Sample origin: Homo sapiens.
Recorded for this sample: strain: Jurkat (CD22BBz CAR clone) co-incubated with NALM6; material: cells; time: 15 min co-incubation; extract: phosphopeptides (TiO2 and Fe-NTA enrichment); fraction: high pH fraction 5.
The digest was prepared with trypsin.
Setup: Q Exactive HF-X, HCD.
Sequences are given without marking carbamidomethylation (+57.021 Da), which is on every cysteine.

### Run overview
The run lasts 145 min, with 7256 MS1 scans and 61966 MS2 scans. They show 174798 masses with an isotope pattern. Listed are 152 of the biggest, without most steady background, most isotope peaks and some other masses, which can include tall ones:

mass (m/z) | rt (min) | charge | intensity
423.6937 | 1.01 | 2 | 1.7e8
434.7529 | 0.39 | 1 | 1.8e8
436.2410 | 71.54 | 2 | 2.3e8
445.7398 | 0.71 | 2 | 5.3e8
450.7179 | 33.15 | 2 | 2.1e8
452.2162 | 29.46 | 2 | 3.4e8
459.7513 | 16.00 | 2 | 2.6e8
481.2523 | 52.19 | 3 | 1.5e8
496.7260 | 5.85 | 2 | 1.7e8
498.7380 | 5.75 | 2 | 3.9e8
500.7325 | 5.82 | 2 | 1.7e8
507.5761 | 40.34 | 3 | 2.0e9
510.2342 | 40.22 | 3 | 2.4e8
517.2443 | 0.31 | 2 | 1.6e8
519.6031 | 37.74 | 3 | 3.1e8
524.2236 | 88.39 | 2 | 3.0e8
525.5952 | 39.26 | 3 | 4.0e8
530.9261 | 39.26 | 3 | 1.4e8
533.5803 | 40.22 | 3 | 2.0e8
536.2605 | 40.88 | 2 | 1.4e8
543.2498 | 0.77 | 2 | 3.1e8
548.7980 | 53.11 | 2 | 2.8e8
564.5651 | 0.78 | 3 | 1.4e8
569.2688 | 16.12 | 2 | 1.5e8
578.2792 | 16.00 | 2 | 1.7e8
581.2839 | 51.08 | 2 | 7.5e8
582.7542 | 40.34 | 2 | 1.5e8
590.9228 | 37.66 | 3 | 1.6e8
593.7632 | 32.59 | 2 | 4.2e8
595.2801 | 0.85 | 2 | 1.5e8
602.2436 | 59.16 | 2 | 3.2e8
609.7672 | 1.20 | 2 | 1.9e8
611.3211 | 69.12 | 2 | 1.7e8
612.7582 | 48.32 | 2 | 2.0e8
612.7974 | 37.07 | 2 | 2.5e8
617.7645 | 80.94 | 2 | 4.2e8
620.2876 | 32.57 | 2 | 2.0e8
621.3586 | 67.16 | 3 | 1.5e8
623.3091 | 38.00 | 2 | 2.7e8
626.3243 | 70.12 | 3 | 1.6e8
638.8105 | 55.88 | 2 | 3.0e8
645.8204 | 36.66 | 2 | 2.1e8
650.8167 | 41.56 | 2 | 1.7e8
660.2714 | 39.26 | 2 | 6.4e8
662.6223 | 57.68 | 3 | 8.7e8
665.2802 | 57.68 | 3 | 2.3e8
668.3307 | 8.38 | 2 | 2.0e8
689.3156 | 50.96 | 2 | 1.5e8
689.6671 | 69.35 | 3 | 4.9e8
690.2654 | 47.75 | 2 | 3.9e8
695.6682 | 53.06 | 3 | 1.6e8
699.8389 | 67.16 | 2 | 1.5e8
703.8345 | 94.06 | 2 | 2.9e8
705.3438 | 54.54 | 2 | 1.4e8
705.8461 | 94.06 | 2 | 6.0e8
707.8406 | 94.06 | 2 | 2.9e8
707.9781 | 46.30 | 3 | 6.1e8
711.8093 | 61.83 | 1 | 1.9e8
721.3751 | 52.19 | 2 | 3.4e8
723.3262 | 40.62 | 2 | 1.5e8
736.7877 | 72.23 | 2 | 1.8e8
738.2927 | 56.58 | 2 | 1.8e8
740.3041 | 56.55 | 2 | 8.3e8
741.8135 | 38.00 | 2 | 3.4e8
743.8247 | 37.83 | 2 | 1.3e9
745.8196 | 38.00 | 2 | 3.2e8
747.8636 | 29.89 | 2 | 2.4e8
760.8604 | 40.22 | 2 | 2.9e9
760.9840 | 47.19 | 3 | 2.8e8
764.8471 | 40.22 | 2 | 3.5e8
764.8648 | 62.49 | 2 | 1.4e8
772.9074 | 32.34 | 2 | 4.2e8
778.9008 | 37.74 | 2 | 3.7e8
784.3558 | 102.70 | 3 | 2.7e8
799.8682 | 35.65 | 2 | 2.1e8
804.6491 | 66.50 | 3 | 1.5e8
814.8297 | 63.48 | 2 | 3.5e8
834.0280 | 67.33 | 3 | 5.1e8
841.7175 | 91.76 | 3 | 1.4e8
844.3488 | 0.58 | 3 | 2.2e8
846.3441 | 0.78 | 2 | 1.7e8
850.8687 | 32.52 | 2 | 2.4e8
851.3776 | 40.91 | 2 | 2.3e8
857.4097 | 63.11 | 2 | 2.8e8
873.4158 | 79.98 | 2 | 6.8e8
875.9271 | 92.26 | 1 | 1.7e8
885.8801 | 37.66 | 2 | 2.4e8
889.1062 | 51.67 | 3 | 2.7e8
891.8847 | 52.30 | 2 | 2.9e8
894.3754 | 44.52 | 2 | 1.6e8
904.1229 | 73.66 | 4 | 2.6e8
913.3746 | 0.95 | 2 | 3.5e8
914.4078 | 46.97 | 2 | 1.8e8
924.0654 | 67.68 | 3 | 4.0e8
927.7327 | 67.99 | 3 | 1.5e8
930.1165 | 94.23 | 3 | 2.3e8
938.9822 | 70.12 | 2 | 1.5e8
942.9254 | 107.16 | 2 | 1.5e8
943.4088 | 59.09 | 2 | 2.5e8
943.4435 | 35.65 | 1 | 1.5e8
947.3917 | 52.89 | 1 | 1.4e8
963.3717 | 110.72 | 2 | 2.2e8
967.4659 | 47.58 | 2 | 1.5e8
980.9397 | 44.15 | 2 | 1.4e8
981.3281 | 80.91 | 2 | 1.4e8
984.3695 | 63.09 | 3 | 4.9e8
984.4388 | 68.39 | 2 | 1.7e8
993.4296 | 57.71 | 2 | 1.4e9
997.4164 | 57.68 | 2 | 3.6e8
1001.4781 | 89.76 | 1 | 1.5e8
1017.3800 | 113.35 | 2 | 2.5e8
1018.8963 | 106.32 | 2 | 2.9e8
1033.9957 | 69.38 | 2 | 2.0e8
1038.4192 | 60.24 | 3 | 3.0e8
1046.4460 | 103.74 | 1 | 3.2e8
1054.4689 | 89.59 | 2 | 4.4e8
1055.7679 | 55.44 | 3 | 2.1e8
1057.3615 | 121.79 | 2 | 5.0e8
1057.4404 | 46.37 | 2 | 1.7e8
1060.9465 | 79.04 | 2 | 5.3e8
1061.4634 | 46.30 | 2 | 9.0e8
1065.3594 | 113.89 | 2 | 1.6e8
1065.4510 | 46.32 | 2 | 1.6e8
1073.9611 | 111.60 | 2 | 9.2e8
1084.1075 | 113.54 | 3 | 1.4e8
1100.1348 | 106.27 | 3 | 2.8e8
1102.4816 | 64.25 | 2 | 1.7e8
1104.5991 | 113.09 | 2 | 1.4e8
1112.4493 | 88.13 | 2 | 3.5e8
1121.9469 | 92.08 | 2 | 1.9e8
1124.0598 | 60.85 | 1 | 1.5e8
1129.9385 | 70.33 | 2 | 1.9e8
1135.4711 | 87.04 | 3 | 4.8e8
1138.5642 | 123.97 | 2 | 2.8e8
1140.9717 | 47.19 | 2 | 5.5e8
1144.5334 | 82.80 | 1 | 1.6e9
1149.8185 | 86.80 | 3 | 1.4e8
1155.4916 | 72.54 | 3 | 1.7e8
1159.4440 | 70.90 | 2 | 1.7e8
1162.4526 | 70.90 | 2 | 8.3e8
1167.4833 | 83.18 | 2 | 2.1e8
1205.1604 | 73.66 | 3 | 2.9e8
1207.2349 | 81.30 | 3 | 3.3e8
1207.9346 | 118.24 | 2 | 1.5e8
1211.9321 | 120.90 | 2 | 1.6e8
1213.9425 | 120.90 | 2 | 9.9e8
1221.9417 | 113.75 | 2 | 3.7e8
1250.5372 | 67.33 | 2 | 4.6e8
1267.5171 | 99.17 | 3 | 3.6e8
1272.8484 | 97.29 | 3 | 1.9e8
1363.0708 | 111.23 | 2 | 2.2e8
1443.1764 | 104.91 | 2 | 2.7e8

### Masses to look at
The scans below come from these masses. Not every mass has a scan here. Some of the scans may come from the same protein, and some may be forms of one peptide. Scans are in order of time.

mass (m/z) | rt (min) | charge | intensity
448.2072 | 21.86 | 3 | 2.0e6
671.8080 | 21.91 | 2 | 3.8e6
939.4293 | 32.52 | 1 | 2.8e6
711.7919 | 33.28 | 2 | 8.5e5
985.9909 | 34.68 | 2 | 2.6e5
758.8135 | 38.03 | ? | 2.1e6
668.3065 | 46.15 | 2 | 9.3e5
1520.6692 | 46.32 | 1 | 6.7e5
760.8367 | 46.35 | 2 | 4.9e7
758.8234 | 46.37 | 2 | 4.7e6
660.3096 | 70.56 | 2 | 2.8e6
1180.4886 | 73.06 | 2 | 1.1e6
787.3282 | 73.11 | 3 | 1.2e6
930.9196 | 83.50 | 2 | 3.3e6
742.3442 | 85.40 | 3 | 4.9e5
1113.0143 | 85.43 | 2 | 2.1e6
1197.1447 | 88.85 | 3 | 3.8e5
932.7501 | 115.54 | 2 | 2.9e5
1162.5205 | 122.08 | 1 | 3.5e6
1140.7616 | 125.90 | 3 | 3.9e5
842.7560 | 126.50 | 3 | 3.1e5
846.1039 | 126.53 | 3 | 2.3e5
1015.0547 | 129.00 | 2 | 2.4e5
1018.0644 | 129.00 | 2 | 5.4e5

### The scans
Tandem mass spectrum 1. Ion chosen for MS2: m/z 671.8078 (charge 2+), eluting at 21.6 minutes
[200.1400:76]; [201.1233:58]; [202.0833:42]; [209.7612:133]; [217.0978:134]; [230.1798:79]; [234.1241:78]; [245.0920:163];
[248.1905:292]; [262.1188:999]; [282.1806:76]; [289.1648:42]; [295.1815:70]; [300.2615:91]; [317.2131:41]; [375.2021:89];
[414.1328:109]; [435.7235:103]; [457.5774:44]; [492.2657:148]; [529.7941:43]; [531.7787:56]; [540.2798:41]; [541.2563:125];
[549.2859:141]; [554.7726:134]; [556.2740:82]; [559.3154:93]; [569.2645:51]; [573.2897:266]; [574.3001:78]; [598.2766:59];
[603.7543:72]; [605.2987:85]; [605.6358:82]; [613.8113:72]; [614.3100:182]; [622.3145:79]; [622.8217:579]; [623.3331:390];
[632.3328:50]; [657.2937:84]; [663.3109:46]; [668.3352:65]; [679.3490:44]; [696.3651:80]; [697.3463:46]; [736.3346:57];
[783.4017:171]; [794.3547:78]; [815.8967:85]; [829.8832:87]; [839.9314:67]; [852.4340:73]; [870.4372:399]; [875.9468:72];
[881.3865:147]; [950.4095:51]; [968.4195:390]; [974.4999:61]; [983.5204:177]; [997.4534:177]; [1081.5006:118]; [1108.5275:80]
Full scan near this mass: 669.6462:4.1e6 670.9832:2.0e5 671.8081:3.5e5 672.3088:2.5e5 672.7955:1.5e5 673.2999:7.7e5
Peptide candidates:
- FNISSHNQS(ph)PK(+4)	0.99
Ions assigned: 248.1905: y2 | 657.2937: y5 | 794.3547: y6 | 881.3865: y7 | 968.4195: y8 | 1081.5006: y9 | 541.2563: y9^2 | 598.2766: y10^2 | 262.1188: b2 | 375.2021: b3 | 230.1798: y2-H2O | 317.2131: y3-H3PO4 | 559.3154: y5-H3PO4 | 783.4017: y7-H3PO4 | 870.4372: y8-H3PO4 | 950.4095: y8-H2O | 435.7235: y8-H3PO4^2 | 983.5204: y9-H3PO4 | 492.2657: y9-H3PO4^2 | 549.2859: y10-H3PO4^2 | 245.0920: b2-NH3 | 997.4534: b9-H3PO4 | 234.1241: a2 | 622.8217: parent-H3PO4^2 | 201.1233: IS internal

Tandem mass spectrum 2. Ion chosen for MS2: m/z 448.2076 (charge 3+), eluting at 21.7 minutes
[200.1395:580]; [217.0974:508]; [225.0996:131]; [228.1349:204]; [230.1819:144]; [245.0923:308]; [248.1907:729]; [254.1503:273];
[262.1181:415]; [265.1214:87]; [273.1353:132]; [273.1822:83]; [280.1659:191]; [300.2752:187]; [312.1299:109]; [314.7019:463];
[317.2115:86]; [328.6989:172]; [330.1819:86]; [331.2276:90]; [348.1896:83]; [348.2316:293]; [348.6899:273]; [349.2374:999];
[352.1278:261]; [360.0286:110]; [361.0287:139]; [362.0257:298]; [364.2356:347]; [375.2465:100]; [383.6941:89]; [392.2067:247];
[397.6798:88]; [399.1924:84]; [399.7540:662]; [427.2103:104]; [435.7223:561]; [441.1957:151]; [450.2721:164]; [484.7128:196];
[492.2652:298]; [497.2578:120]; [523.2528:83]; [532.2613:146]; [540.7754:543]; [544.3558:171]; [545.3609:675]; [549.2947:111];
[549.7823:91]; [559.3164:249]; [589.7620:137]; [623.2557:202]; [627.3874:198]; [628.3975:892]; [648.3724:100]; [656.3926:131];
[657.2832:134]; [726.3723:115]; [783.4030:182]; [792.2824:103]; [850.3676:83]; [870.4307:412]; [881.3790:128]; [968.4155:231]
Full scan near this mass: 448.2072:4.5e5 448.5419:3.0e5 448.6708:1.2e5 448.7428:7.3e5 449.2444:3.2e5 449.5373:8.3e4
Same neutral mass as scan 1, at another charge and at about the same time. The peaks in common include scan 1's b2, y2, y5, y7 and y8.
Peptide candidates:
- FNISSHNQS(ph)PK(+4)	0.99
Ions assigned: 248.1907: y2 | 657.2832: y5 | 397.6798: y6^2 | 881.3790: y7 | 441.1957: y7^2 | 968.4155: y8 | 484.7128: y8^2 | 262.1181: b2 | 230.1819: y2-H2O | 317.2115: y3-H3PO4 | 559.3164: y5-H3PO4 | 280.1659: y5-H3PO4^2 | 348.6899: y6-H3PO4^2 | 783.4030: y7-H3PO4 | 392.2067: y7-H3PO4^2 | 870.4307: y8-H3PO4 | 435.7223: y8-H3PO4^2 | 492.2652: y9-H3PO4^2 | 549.2947: y10-H3PO4^2 | 589.7620: y10-NH3^2 | 245.0923: b2-NH3 | 312.1299: SSH internal

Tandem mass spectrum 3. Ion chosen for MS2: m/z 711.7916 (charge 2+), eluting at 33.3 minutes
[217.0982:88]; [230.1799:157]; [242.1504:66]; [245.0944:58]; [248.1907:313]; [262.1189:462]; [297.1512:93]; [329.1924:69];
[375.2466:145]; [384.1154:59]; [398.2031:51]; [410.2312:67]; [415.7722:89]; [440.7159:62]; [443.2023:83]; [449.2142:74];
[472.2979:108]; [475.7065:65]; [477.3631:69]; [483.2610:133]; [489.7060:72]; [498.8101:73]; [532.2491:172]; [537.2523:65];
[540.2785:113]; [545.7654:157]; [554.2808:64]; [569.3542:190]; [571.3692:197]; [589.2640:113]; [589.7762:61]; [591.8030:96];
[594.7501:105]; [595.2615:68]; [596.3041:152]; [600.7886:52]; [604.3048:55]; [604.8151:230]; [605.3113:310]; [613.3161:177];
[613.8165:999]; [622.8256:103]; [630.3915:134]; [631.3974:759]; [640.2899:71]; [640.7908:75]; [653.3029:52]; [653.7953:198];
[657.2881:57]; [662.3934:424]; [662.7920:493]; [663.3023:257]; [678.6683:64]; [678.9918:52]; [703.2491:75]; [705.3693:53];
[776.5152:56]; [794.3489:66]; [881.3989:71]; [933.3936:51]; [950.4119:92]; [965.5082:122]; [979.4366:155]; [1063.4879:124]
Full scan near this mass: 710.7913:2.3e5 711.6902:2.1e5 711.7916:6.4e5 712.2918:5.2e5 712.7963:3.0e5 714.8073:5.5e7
Compared with scan 1, this peptide measures about 79.97 Da heavier. Shared peaks include that scan's b2, y2, y5 and y6.
Peptide candidates:
- FNIS(ph)SHNQS(ph)PK(+4)	0.75
- FNISS(ph)HNQS(ph)PK(+4)	0.25
The peaks do not settle the modification site.
Ions assigned (top candidate): 248.1907: y2 | 657.2881: y5 | 794.3489: y6 | 262.1189: b2 | 230.1799: y2-H2O | 950.4119: y8-H3PO4 | 475.7065: y8-H3PO4^2 | 1063.4879: y9-H3PO4 | 532.2491: y9-H3PO4^2 | 589.2640: y10-H3PO4^2 | 245.0944: b2-NH3

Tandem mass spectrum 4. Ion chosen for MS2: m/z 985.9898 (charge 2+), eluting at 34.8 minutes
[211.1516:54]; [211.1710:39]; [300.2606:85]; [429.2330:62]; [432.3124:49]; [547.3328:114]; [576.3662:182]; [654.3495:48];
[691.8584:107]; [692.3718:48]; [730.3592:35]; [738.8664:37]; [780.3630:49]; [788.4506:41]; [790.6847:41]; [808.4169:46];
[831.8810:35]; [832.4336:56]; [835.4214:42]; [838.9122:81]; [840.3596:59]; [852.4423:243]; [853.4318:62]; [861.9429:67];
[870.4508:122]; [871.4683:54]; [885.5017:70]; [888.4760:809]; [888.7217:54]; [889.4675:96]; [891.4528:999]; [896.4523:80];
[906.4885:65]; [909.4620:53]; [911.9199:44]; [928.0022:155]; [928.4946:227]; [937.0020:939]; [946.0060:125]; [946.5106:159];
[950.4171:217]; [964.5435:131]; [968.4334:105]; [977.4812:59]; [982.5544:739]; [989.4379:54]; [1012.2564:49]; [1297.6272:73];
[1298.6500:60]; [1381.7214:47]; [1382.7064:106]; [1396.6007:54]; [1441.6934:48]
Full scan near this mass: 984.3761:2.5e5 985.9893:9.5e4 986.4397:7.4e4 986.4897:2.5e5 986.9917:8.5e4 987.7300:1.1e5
Peptide candidates:
- HER(+6)PAGPGT(ph)PPPDSGPLAK(+4)	0.99
Ions assigned: 432.3124: y4 | 576.3662: y6 | 788.4506: y8 | 885.5017: y9 | 982.5544: y10 | 429.2330: b3 | 654.3495: b6 | 808.4169: b8 | 989.4379: b9 | 964.5435: y10-H2O | 891.4528: b9-H3PO4 | 1297.6272: b13-H3PO4 | 1441.6934: b15-H3PO4 | 861.9429: b18-H3PO4^2 | 937.0020: parent-H3PO4^2 | 977.4812: parent-NH3^2

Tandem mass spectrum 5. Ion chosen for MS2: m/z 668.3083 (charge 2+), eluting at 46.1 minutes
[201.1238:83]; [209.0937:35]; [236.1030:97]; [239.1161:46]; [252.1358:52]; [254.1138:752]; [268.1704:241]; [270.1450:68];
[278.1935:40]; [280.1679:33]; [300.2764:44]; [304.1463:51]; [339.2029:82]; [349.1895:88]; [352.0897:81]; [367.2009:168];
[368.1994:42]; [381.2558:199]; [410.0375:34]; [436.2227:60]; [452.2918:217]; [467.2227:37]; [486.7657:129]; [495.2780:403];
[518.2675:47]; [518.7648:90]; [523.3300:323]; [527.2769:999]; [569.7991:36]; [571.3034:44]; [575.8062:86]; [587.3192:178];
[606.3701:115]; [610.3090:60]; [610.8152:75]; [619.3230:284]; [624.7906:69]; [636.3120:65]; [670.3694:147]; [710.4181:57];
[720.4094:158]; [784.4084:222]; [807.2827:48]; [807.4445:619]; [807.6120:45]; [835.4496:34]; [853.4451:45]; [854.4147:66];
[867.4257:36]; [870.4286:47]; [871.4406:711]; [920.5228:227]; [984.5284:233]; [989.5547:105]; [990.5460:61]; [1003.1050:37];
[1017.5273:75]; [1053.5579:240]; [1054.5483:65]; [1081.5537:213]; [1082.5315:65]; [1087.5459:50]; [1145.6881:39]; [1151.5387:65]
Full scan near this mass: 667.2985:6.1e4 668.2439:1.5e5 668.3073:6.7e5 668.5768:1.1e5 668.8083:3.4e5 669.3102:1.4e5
Peptide candidates:
- SPS(ph)ISNM(ox)AALSR(+6)	0.99
Ions assigned: 268.1704: y2 | 381.2558: y3 | 452.2918: y4 | 523.3300: y5 | 670.3694: y6 | 784.4084: y7 | 871.4406: y8 | 436.2227: y8^2 | 984.5284: y9 | 1151.5387: y10 | 624.7906: y11^2 | 352.0897: b3 | 606.3701: y6-CH4SO | 720.4094: y7-CH4SO | 807.4445: y8-CH4SO | 854.4147: y8-NH3 | 920.5228: y9-CH4SO | 1053.5579: y10-H3PO4 | 527.2769: y10-H3PO4^2 | 575.8062: y11-H3PO4^2 | 254.1138: b3-H3PO4 | 367.2009: b4-H3PO4 | 619.3230: parent-H3PO4^2 | 636.3120: parent-CH4SO^2 | 201.1238: IS internal

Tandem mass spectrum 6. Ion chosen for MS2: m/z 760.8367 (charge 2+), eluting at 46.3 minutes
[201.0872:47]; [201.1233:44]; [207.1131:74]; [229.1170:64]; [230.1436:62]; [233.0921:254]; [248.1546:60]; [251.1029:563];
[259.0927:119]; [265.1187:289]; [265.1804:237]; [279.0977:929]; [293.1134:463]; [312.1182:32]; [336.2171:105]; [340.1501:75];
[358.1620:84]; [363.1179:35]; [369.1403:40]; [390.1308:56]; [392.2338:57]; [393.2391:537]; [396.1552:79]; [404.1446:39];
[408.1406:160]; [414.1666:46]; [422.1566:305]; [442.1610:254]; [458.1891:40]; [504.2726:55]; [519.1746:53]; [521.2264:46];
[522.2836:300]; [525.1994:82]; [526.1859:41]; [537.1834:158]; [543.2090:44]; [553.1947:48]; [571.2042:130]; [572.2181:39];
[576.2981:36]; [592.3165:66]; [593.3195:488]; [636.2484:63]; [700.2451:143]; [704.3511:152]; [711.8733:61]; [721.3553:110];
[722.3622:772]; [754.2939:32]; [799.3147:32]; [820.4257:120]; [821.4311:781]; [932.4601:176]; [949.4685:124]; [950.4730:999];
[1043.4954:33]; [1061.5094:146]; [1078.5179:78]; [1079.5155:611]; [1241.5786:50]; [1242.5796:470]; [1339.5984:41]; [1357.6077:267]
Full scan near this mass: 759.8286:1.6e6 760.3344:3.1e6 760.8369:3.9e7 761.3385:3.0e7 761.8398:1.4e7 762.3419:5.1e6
Peptide candidates:
- YDYEEVEAEGANK(+4)	0.99
Ions assigned: 265.1804: y2 | 336.2171: y3 | 393.2391: y4 | 522.2836: y5 | 593.3195: y6 | 722.3622: y7 | 821.4311: y8 | 950.4730: y9 | 1079.5155: y10 | 1242.5796: y11 | 1357.6077: y12 | 279.0977: b2 | 442.1610: b3 | 571.2042: b4 | 700.2451: b5 | 799.3147: b6 | 248.1546: y2-NH3 | 504.2726: y5-H2O | 576.2981: y6-NH3 | 704.3511: y7-H2O | 932.4601: y9-H2O | 1061.5094: y10-H2O | 1339.5984: y12-H2O | 553.1947: b4-H2O | 251.1029: a2 | 414.1666: a3 | 543.2090: a4 | 201.0872: EA internal | 201.1233: EV-CO internal | 229.1170: EV internal | 259.0927: EE internal | 265.1187: YE-CO internal | 293.1134: YE internal | 340.1501: EEV-H2O internal | 358.1620: EEV internal | 390.1308: DYE-H2O internal | 404.1446: YEE-H2O internal | 408.1406: DYE internal | 422.1566: YEE internal | 521.2264: YEEV internal | 537.1834: DYEE internal

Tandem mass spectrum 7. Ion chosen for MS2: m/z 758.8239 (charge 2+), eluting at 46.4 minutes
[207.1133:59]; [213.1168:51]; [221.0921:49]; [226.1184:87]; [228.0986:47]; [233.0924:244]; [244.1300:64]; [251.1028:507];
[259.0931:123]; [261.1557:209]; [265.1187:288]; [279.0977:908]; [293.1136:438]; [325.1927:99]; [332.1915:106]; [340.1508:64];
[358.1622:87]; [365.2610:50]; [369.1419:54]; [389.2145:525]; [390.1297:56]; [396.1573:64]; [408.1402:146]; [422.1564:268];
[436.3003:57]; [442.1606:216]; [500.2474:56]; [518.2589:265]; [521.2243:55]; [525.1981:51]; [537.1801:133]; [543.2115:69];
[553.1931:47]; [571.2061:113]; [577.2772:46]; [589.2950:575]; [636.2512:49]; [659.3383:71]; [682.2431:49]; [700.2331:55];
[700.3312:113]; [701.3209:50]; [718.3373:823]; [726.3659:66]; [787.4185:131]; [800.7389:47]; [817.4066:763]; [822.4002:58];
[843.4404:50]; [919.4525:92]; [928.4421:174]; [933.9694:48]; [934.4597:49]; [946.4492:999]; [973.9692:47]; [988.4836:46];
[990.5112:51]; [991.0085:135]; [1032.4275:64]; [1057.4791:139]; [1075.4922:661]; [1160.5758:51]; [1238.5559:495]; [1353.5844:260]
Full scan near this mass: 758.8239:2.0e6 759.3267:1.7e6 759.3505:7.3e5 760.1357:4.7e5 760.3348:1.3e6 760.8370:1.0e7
Against scan 6, this peptide measures about 4.03 Da lighter. Shared peaks include that scan's b2, b3 and b4. Moved by the same mass: scan 6's y2 to 261.1557, y3 to 332.1915, y4 to 389.2145, y5 to 518.2589, y6 to 589.2950.
Peptide candidates:
- YDYEEVEAEGANK	0.99
Ions assigned: 261.1557: y2 | 332.1915: y3 | 389.2145: y4 | 518.2589: y5 | 589.2950: y6 | 718.3373: y7 | 817.4066: y8 | 946.4492: y9 | 1075.4922: y10 | 1238.5559: y11 | 1353.5844: y12 | 279.0977: b2 | 442.1606: b3 | 571.2061: b4 | 244.1300: y2-NH3 | 500.2474: y5-H2O | 700.3312: y7-H2O | 928.4421: y9-H2O | 1057.4791: y10-H2O | 553.1931: b4-H2O | 682.2431: b5-H2O | 251.1028: a2 | 543.2115: a4 | 259.0931: EE internal | 265.1187: YE-CO internal | 293.1136: YE internal | 340.1508: EEV-H2O internal | 358.1622: EEV internal | 390.1297: DYE-H2O internal | 408.1402: DYE internal | 422.1564: YEE internal | 521.2243: YEEV internal | 537.1801: DYEE internal

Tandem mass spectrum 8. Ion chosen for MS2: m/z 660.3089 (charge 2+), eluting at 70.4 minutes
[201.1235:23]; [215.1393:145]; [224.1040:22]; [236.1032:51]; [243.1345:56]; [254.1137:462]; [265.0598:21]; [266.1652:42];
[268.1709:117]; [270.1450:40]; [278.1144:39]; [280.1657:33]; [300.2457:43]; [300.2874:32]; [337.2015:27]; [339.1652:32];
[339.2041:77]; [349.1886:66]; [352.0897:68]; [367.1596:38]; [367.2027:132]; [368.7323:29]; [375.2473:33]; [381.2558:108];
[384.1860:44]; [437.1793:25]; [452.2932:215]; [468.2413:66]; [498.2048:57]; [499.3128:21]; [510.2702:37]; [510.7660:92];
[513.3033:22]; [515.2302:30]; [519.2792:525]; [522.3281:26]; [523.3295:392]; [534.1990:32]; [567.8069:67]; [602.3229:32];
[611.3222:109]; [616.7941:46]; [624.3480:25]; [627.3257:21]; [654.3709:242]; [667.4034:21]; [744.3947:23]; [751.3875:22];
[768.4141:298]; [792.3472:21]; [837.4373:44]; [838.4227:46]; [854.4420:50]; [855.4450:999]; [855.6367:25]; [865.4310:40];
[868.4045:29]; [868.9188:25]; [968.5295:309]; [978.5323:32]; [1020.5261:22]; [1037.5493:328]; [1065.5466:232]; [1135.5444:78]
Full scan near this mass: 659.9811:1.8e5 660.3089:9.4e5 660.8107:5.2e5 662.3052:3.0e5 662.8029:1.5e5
Relative to scan 5, the neutral mass is about 16.00 Da lighter. The peaks in common include scan 5's b3, y2, y3, y4 and y5. Moved by the same mass, divided by the ion's charge: scan 5's y6 to 654.3709, y7 to 768.4141, y8 to 855.4450, y9 to 968.5295, y11^2 to 616.7941.
Peptide candidates:
- SPS(ph)ISNMAALSR(+6)	0.99
Ions assigned: 268.1709: y2 | 381.2558: y3 | 452.2932: y4 | 523.3295: y5 | 654.3709: y6 | 768.4141: y7 | 855.4450: y8 | 968.5295: y9 | 616.7941: y11^2 | 352.0897: b3 | 751.3875: y7-NH3 | 837.4373: y8-H2O | 838.4227: y8-NH3 | 1037.5493: y10-H3PO4 | 519.2792: y10-H3PO4^2 | 567.8069: y11-H3PO4^2 | 254.1137: b3-H3PO4 | 534.1990: b5-H2O | 611.3222: parent-H3PO4^2 | 201.1235: IS internal | 265.0598: PS(ph) internal

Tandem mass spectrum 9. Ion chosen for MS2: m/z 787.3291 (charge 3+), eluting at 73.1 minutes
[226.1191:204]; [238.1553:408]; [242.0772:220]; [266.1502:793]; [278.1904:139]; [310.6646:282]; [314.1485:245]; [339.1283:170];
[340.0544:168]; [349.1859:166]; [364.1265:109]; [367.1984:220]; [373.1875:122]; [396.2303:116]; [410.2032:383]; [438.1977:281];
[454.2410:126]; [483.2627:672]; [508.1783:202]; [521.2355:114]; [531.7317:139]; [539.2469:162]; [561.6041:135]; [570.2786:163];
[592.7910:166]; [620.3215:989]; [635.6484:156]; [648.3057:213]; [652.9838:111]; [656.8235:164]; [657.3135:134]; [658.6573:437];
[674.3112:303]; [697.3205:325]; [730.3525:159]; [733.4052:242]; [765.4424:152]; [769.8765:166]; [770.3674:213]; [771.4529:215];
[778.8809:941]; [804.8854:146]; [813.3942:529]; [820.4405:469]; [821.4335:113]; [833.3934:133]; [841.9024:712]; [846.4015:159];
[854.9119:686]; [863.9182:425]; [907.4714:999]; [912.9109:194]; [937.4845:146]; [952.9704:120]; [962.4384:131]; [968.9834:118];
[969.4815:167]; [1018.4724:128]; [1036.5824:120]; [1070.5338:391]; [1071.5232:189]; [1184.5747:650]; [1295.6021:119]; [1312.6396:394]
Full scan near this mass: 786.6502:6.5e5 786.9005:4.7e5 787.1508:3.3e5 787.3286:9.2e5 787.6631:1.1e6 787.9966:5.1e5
Peptide candidates:
- GDS(ph)PVTS(ph)PFQNYSSIHSQSR(+6)	0.99
Ions assigned: 396.2303: y3 | 483.2627: y4 | 620.3215: y5 | 310.6646: y5^2 | 733.4052: y6 | 820.4405: y7 | 907.4714: y8 | 454.2410: y8^2 | 1070.5338: y9 | 1184.5747: y10 | 592.7910: y10^2 | 1312.6396: y11 | 656.8235: y11^2 | 730.3525: y12^2 | 778.8809: y13^2 | 912.9109: y15^2 | 962.4384: y16^2 | 674.3112: y17^3 | 340.0544: b3 | 1295.6021: y11-NH3 | 648.3057: y11-NH3^2 | 769.8765: y13-H2O^2 | 770.3674: y13-NH3^2 | 813.3942: y14-H3PO4^2 | 863.9182: y15-H3PO4^2 | 242.0772: b3-H3PO4 | 339.1283: b4-H3PO4 | 438.1977: b5-H3PO4 | 539.2469: b6-H3PO4 | 364.1265: S(ph)PV internal | 373.1875: PFQ internal

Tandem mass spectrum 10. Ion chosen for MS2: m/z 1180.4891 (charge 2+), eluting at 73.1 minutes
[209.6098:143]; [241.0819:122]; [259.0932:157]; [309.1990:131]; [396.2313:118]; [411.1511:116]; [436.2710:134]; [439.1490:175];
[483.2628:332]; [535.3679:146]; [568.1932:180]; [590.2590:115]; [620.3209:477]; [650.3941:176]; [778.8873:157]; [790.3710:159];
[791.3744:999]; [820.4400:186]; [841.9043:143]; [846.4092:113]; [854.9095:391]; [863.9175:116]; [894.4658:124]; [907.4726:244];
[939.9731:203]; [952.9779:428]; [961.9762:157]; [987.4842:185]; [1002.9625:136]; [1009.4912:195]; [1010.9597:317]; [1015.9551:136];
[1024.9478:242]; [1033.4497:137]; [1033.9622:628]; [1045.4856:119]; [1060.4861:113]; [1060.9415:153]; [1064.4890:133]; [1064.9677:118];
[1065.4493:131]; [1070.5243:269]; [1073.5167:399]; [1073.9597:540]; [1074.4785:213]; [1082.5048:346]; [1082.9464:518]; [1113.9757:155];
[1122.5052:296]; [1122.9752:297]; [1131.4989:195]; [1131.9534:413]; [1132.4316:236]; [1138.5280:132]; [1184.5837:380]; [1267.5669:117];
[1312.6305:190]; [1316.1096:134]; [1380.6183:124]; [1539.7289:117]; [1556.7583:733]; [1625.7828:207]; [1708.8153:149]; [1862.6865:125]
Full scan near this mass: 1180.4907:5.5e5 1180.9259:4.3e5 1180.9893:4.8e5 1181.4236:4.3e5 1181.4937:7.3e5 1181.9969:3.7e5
Same neutral mass as scan 9, at another charge and at about the same time. The peaks in common include scan 9's y4, y5, y7, y8, y9, y10, y11 and y13^2.
Peptide candidates:
- GDS(ph)PVTS(ph)PFQNYSSIHSQSR(+6)	0.95
Ions assigned: 396.2313: y3 | 483.2628: y4 | 620.3209: y5 | 820.4400: y7 | 907.4726: y8 | 1070.5243: y9 | 1184.5837: y10 | 1312.6305: y11 | 1556.7583: y13 | 778.8873: y13^2 | 1010.9597: y17^2 | 1539.7289: y13-NH3 | 1625.7828: y14-H3PO4 | 863.9175: y15-H3PO4^2 | 961.9762: y17-H3PO4^2 | 1045.4856: y18-H3PO4^2 | 1131.4989: parent-H3PO4^2

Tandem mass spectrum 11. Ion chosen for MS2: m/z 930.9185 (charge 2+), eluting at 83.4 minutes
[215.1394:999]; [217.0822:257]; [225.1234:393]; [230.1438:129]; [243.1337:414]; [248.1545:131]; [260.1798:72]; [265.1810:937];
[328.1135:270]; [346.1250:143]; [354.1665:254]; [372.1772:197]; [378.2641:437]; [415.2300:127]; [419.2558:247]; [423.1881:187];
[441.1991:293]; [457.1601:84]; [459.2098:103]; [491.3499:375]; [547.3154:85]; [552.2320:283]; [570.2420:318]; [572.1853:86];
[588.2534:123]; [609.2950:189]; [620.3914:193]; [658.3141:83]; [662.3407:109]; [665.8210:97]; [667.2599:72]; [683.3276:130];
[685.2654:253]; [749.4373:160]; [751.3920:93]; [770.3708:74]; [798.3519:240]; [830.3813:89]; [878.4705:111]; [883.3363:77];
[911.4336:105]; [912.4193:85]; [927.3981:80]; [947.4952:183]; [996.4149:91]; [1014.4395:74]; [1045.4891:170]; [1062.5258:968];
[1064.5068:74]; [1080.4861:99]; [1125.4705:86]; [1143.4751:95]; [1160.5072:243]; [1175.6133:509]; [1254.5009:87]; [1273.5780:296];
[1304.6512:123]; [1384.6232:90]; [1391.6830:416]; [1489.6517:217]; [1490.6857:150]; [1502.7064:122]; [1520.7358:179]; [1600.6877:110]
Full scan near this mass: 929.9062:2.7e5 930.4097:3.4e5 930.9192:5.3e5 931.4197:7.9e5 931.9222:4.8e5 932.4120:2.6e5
Peptide candidates:
- EIESEIDS(ph)EEELINK(+4)	0.99
Ions assigned: 265.1810: y2 | 378.2641: y3 | 491.3499: y4 | 620.3914: y5 | 749.4373: y6 | 878.4705: y7 | 1045.4891: y8 | 1160.5072: y9 | 1273.5780: y10 | 1489.6517: y12 | 243.1337: b2 | 372.1772: b3 | 459.2098: b4 | 588.2534: b5 | 248.1545: y2-NH3 | 947.4952: y8-H3PO4 | 1062.5258: y9-H3PO4 | 1175.6133: y10-H3PO4 | 1304.6512: y11-H3PO4 | 1384.6232: y11-H2O | 1391.6830: y12-H3PO4 | 1520.7358: y13-H3PO4 | 1600.6877: y13-H2O | 225.1234: b2-H2O | 354.1665: b3-H2O | 441.1991: b4-H2O | 570.2420: b5-H2O | 683.3276: b6-H2O | 798.3519: b7-H2O | 1014.4395: b9-H3PO4 | 1143.4751: b10-H3PO4 | 215.1394: a2 | 217.0822: ES internal | 328.1135: ESE-H2O internal | 346.1250: ESE internal

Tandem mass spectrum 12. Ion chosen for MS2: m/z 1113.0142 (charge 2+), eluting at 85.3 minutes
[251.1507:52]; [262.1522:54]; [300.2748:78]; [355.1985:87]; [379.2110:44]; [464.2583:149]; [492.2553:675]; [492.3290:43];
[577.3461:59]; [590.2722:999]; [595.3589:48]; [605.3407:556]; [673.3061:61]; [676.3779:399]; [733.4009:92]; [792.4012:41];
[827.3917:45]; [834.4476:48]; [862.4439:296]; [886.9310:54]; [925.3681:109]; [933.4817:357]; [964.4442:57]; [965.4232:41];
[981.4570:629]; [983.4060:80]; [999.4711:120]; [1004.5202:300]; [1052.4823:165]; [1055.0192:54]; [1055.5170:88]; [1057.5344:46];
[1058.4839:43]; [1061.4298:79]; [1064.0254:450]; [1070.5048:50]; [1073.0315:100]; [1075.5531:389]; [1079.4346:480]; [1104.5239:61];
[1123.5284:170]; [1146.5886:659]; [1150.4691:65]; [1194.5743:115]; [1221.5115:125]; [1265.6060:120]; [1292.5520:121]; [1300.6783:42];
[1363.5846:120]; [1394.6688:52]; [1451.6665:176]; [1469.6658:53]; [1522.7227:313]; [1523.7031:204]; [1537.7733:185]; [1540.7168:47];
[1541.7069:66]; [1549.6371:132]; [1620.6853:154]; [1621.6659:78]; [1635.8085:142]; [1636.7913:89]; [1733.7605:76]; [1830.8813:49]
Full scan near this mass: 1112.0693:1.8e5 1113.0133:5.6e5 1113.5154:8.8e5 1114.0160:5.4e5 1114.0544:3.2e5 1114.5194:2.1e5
Peptide candidates:
- (ac)-AALGHLAGEAAAAPGPGT(ph)PCASR	0.99
Ions assigned: 262.1522: y2 | 590.2722: y5 | 925.3681: y8 | 1079.4346: y10 | 1150.4691: y11 | 1221.5115: y12 | 1292.5520: y13 | 1363.5846: y14 | 1549.6371: y16 | 1620.6853: y17 | 1733.7605: y18 | 355.1985: b4 | 492.2553: b5 | 605.3407: b6 | 676.3779: b7 | 733.4009: b8 | 862.4439: b9 | 933.4817: b10 | 1004.5202: b11 | 1075.5531: b12 | 1146.5886: b13 | 1300.6783: b15 | 673.3061: y6-H3PO4 | 827.3917: y8-H3PO4 | 981.4570: y10-H3PO4 | 1061.4298: y10-H2O | 1123.5284: y12-H3PO4 | 1194.5743: y13-H3PO4 | 1265.6060: y14-H3PO4 | 1451.6665: y16-H3PO4 | 1522.7227: y17-H3PO4 | 1635.8085: y18-H3PO4 | 886.9310: y19-H3PO4^2 | 1057.5344: b12-H2O | 1537.7733: b18-H3PO4 | 577.3461: a6 | 834.4476: a9 | 1064.0254: parent-H3PO4^2 | 251.1507: HL internal | 379.2110: ALGH internal

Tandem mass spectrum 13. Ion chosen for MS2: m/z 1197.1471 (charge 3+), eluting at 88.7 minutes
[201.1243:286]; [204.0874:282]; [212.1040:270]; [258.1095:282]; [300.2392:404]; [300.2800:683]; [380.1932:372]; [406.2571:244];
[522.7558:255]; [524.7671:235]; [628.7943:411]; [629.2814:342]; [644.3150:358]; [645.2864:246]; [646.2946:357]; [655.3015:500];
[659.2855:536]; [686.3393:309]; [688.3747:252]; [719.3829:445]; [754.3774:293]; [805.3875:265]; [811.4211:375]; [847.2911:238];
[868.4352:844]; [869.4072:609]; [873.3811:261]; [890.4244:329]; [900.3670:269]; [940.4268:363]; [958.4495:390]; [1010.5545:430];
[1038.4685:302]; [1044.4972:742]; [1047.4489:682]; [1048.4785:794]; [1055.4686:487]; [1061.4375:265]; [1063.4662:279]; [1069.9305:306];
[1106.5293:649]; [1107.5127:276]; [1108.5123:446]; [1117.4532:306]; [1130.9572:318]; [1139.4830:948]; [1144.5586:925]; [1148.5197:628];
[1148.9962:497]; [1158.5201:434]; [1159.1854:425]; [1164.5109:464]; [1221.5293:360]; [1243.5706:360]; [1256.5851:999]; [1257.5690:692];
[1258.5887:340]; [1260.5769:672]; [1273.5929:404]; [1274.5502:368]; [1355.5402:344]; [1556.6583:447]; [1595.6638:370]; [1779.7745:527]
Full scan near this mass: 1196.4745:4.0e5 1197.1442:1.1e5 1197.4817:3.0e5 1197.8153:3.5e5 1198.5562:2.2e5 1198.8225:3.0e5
Peptide candidates:
- IEHTYT(ph)GGVDSDLGEAMSDCDPDGPLMCHTTK	0.50
- IEHT(ph)YTGGVDSDLGEAMSDCDPDGPLMCHTTK	0.20
- IEHTYTGGVDS(ph)DLGEAMSDCDPDGPLMCHTTK	0.15
The peaks do not settle the modification site.
Ions assigned (top candidate): 646.2946: y5 | 890.4244: y7 | 1044.4972: y9 | 522.7558: y9^2 | 1256.5851: y11 | 628.7943: y11^2 | 1061.4375: y19^2 | 380.1932: b3 | 644.3150: b5 | 1355.5402: b12 | 629.2814: y5-NH3 | 873.3811: y7-NH3 | 1055.4686: b10-H3PO4 | 1257.5690: b12-H3PO4 | 1556.6583: b15-H3PO4 | 1164.5109: parent-H3PO4^3 | 258.1095: GEA internal

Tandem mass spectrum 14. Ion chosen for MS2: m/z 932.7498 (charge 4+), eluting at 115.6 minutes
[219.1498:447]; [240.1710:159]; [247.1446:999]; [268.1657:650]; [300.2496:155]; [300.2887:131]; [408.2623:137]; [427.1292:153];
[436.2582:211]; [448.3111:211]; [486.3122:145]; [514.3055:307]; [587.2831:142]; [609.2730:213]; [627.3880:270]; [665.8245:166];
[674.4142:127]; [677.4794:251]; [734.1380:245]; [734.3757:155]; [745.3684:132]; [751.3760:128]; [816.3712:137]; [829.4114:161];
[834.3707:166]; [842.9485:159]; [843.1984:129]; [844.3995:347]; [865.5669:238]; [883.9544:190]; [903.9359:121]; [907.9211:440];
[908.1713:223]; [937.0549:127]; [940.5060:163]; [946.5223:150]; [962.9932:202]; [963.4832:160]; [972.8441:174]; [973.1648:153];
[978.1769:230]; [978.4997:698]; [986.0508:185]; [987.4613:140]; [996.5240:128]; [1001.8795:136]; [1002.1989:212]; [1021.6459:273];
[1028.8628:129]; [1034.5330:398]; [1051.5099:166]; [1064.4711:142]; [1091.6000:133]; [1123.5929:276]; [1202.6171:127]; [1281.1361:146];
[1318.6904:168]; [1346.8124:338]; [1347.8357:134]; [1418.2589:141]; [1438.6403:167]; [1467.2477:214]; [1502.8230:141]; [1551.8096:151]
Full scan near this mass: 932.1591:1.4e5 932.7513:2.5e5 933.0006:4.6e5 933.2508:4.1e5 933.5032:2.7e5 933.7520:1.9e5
Peptide candidates:
- VFIPGLPAPSLTMSNTMPR(+6)PST(ph)PLDGVSTPK(+4)PLSK(+4)	0.55
- VFIPGLPAPSLTMSNTMPR(+6)PS(ph)TPLDGVSTPK(+4)PLSK(+4)	0.30
The peaks do not settle the modification site.
Ions assigned (top candidate): 448.3111: y4 | 677.4794: y6 | 865.5669: y8 | 1021.6459: y10 | 1346.8124: y13 | 986.0508: y18^2 | 1202.6171: y22^2 | 1318.6904: y24^2 | 1467.2477: y27^2 | 978.4997: y27^3 | 1002.1989: y28^3 | 1034.5330: y29^3 | 1123.5929: y32^3 | 842.9485: y32^4 | 247.1446: b2 | 514.3055: b5 | 627.3880: b6 | 937.0549: y18-H3PO4^2 | 1418.2589: y27-H3PO4^2 | 219.1498: a2 | 486.3122: a5 | 268.1657: IPG internal | 436.2582: PGLPA internal | 843.1984: y32^4+i

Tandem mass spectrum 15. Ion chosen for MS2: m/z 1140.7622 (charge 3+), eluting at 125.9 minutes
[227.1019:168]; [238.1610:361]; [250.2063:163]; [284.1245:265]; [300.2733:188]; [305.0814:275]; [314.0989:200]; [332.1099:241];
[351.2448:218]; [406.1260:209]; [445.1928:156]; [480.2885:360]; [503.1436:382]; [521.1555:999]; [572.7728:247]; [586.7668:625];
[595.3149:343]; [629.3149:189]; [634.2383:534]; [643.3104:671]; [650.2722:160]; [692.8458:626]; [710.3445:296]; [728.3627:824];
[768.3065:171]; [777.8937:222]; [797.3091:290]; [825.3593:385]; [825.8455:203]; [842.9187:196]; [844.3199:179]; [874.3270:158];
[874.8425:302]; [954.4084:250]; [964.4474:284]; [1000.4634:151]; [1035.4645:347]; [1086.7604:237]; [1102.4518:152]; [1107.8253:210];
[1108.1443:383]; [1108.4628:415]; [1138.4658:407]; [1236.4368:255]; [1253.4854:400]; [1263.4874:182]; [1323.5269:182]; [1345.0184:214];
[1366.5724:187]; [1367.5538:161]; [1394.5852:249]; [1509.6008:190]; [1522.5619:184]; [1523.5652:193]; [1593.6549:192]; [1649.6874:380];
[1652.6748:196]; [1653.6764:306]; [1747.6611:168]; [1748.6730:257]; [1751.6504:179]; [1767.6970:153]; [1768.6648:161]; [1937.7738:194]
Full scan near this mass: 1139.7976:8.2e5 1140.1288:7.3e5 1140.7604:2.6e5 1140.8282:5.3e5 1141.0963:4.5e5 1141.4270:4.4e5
Peptide candidates:
- M(ox)DT(ph)DLYDEFGNYIGPELDS(ph)DEDDDELGR(+6)	0.85
Ions assigned: 238.1610: y2 | 351.2448: y3 | 480.2885: y4 | 595.3149: y5 | 710.3445: y6 | 825.3593: y7 | 954.4084: y8 | 1236.4368: y10 | 797.3091: y13^2 | 1747.6611: y15 | 874.3270: y15^2 | 1138.4658: y10-H3PO4 | 1253.4854: y11-H3PO4 | 1366.5724: y12-H3PO4 | 1649.6874: y15-H3PO4 | 284.1245: GPE internal | 1748.6730: y15+i

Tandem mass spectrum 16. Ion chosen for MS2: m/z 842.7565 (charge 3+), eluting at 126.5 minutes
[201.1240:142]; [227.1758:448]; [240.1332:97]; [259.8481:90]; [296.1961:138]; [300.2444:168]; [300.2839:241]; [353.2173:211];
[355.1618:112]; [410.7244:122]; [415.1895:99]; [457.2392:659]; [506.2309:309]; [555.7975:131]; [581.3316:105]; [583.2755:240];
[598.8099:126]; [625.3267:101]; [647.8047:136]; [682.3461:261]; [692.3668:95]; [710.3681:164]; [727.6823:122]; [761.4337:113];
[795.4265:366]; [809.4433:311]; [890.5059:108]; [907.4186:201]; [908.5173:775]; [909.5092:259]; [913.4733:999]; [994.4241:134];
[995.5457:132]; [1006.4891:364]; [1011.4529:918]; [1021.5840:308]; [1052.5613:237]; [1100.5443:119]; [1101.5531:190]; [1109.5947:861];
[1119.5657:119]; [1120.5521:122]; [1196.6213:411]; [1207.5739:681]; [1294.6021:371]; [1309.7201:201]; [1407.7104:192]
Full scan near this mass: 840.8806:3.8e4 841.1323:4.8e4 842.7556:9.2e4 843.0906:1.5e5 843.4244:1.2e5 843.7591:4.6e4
Peptide candidates:
- LLGS(ph)LDEVVLLSPVPELRDSS(ph)K	0.55
- LLGS(ph)LDEVVLLSPVPELRDS(ph)SK	0.35
The peaks do not settle the modification site.
Ions assigned (top candidate): 1011.4529: y8 | 506.2309: y8^2 | 1207.5739: y10 | 1294.6021: y11 | 647.8047: y11^2 | 227.1758: b2 | 907.4186: b8 | 1006.4891: b9 | 1119.5657: b10 | 913.4733: y8-H3PO4 | 994.4241: y8-NH3 | 457.2392: y8-H3PO4^2 | 1109.5947: y10-H3PO4 | 1196.6213: y11-H3PO4 | 1309.7201: y12-H3PO4 | 761.4337: y14-H3PO4^2 | 353.2173: b4-H3PO4 | 581.3316: b6-H3PO4 | 710.3681: b7-H3PO4 | 809.4433: b8-H3PO4 | 908.5173: b9-H3PO4 | 1021.5840: b10-H3PO4 | 1101.5531: b10-H2O | 201.1240: LS internal

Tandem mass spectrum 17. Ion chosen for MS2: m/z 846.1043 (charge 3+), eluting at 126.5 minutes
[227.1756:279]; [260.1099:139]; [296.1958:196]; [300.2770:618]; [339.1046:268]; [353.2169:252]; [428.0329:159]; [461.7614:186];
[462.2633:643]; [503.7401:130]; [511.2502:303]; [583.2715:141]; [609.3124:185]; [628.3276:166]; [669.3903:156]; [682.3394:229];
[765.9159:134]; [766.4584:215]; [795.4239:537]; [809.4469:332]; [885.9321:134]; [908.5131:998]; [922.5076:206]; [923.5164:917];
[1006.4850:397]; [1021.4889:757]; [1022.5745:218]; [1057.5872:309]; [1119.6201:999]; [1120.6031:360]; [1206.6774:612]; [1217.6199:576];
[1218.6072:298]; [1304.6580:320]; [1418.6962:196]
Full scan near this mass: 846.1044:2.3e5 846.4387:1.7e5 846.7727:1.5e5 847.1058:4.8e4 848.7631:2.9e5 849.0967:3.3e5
Peptide candidates:
- LLGS(ph)LDEVVLLSPVPELR(+6)DSS(ph)K(+4)	0.50
- LLGS(ph)LDEVVLLSPVPELR(+6)DS(ph)SK(+4)	0.40
The peaks do not settle the modification site.
Ions assigned (top candidate): 1021.4889: y8 | 511.2502: y8^2 | 1217.6199: y10 | 609.3124: y10^2 | 1304.6580: y11 | 765.9159: y13^2 | 227.1756: b2 | 1006.4850: b9 | 923.5164: y8-H3PO4 | 462.2633: y8-H3PO4^2 | 1022.5745: y9-H3PO4 | 1206.6774: y11-H3PO4 | 766.4584: y14-H3PO4^2 | 353.2169: b4-H3PO4 | 809.4469: b8-H3PO4 | 908.5131: b9-H3PO4

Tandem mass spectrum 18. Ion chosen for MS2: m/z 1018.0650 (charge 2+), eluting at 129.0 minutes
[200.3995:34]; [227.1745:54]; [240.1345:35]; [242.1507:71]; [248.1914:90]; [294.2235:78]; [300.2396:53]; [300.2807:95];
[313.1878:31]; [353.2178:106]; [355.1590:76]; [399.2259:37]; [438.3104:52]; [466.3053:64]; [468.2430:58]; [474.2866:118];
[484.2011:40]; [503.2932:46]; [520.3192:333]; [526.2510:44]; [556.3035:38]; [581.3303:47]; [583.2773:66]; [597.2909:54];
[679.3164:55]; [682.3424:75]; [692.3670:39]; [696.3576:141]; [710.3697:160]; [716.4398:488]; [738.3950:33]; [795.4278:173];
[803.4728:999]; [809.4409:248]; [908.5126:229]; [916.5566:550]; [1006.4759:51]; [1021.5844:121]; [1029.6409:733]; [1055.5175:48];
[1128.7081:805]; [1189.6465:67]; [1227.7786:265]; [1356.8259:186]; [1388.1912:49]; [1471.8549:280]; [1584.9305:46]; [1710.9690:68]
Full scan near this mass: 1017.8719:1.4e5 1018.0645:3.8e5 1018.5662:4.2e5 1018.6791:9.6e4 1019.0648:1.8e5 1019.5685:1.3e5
Peptide candidates:
- LLGS(ph)LDEVVLLSPVPELR(+6)	0.99
Ions assigned: 294.2235: y2 | 520.3192: y4 | 716.4398: y6 | 803.4728: y7 | 916.5566: y8 | 1029.6409: y9 | 1128.7081: y10 | 1227.7786: y11 | 1356.8259: y12 | 1471.8549: y13 | 1584.9305: y14 | 227.1745: b2 | 503.2932: y4-NH3 | 1710.9690: y16-H3PO4 | 353.2178: b4-H3PO4 | 466.3053: b5-H3PO4 | 581.3303: b6-H3PO4 | 710.3697: b7-H3PO4 | 809.4409: b8-H3PO4 | 908.5126: b9-H3PO4 | 1021.5844: b10-H3PO4

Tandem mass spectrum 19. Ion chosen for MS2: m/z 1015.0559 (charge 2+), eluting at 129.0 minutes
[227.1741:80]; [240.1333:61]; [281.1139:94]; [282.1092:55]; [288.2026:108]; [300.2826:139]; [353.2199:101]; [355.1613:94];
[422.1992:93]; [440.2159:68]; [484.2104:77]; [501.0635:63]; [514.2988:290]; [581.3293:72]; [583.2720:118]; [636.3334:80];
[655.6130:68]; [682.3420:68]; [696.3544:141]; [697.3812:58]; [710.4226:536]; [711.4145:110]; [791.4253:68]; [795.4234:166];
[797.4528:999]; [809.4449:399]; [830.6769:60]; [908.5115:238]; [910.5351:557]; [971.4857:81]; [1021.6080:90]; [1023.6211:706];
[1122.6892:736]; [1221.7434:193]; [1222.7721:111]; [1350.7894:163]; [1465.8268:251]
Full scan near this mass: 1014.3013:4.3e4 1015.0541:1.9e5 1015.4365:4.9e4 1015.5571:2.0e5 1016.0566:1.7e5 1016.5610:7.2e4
Compared with scan 18, this peptide measures about 6.02 Da lighter. The peaks in common include scan 18's b2. Shifted by that mass: that scan's y2 to 288.2026, y4 to 514.2988, y6 to 710.4226, y7 to 797.4528, y8 to 910.5351.
Peptide candidates:
- LLGS(ph)LDEVVLLSPVPELR	0.99
Ions assigned: 288.2026: y2 | 514.2988: y4 | 710.4226: y6 | 797.4528: y7 | 910.5351: y8 | 1023.6211: y9 | 1122.6892: y10 | 1350.7894: y12 | 1465.8268: y13 | 227.1741: b2 | 353.2199: b4-H3PO4 | 581.3293: b6-H3PO4 | 809.4449: b8-H3PO4 | 908.5115: b9-H3PO4

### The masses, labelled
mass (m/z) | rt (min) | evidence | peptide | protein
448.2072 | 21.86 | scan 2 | FNISSHNQS(ph)PK(+4) | ANAPC1
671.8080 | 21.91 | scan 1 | FNISSHNQS(ph)PK(+4) | ANAPC1
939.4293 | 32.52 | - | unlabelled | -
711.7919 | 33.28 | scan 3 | FNIS(ph)SHNQS(ph)PK(+4) (site uncertain) | ANAPC1
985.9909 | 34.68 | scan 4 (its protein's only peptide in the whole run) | HER(+6)PAGPGT(ph)PPPDSGPLAK(+4) | EIF2AK4 (rests on one peptide)
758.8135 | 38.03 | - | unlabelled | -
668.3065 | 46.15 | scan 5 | SPS(ph)ISNM(ox)AALSR(+6) | ANAPC1
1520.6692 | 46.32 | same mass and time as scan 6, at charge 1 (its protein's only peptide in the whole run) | YDYEEVEAEGANK(+4) | PGM1 (rests on one peptide)
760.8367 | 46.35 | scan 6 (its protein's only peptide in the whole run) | YDYEEVEAEGANK(+4) | PGM1 (rests on one peptide)
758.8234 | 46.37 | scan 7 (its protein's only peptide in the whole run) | YDYEEVEAEGANK | PGM1 (rests on one peptide)
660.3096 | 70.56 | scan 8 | SPS(ph)ISNMAALSR(+6) | ANAPC1
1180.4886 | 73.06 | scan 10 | GDS(ph)PVTS(ph)PFQNYSSIHSQSR(+6) | ANAPC1
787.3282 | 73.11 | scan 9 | GDS(ph)PVTS(ph)PFQNYSSIHSQSR(+6) | ANAPC1
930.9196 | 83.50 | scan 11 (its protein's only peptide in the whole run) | EIESEIDS(ph)EEELINK(+4) | MCM6 (rests on one peptide)
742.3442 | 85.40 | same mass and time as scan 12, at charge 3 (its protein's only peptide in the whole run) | (ac)-AALGHLAGEAAAAPGPGT(ph)PCASR | C8orf33 (rests on one peptide)
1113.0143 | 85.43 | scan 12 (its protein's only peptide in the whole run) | (ac)-AALGHLAGEAAAAPGPGT(ph)PCASR | C8orf33 (rests on one peptide)
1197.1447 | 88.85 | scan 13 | IEHTYT(ph)GGVDSDLGEAMSDCDPDGPLMCHTTK (site uncertain) | EFTUD2
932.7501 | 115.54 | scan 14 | VFIPGLPAPSLTMSNTMPR(+6)PST(ph)PLDGVSTPK(+4)PLSK(+4) (site uncertain) | ANAPC1
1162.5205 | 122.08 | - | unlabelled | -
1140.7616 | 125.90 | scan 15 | M(ox)DT(ph)DLYDEFGNYIGPELDS(ph)DEDDDELGR(+6) | EFTUD2
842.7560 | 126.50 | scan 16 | LLGS(ph)LDEVVLLSPVPELRDSS(ph)K (site uncertain) | ANAPC1
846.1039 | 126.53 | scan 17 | LLGS(ph)LDEVVLLSPVPELR(+6)DSS(ph)K(+4) (site uncertain) | ANAPC1
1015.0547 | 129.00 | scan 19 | LLGS(ph)LDEVVLLSPVPELR | ANAPC1
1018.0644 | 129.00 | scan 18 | LLGS(ph)LDEVVLLSPVPELR(+6) | ANAPC1

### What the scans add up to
- Scans 1, 2, 3, 5, 8, 9, 10, 14, 16, 17, 18 and 19: 6 peptides of Anaphase-promoting complex subunit 1 (ANAPC1, Q9H1A4). These scans cover residues 311-330, 341-352, 369-379 and 509-565 of its 1944 residues.
- Scans 13 and 15: 2 peptides of 116 kDa U5 small nuclear ribonucleoprotein component (EFTUD2, Q15029). These scans cover residues 1-28 and 449-480 of its 972 residues.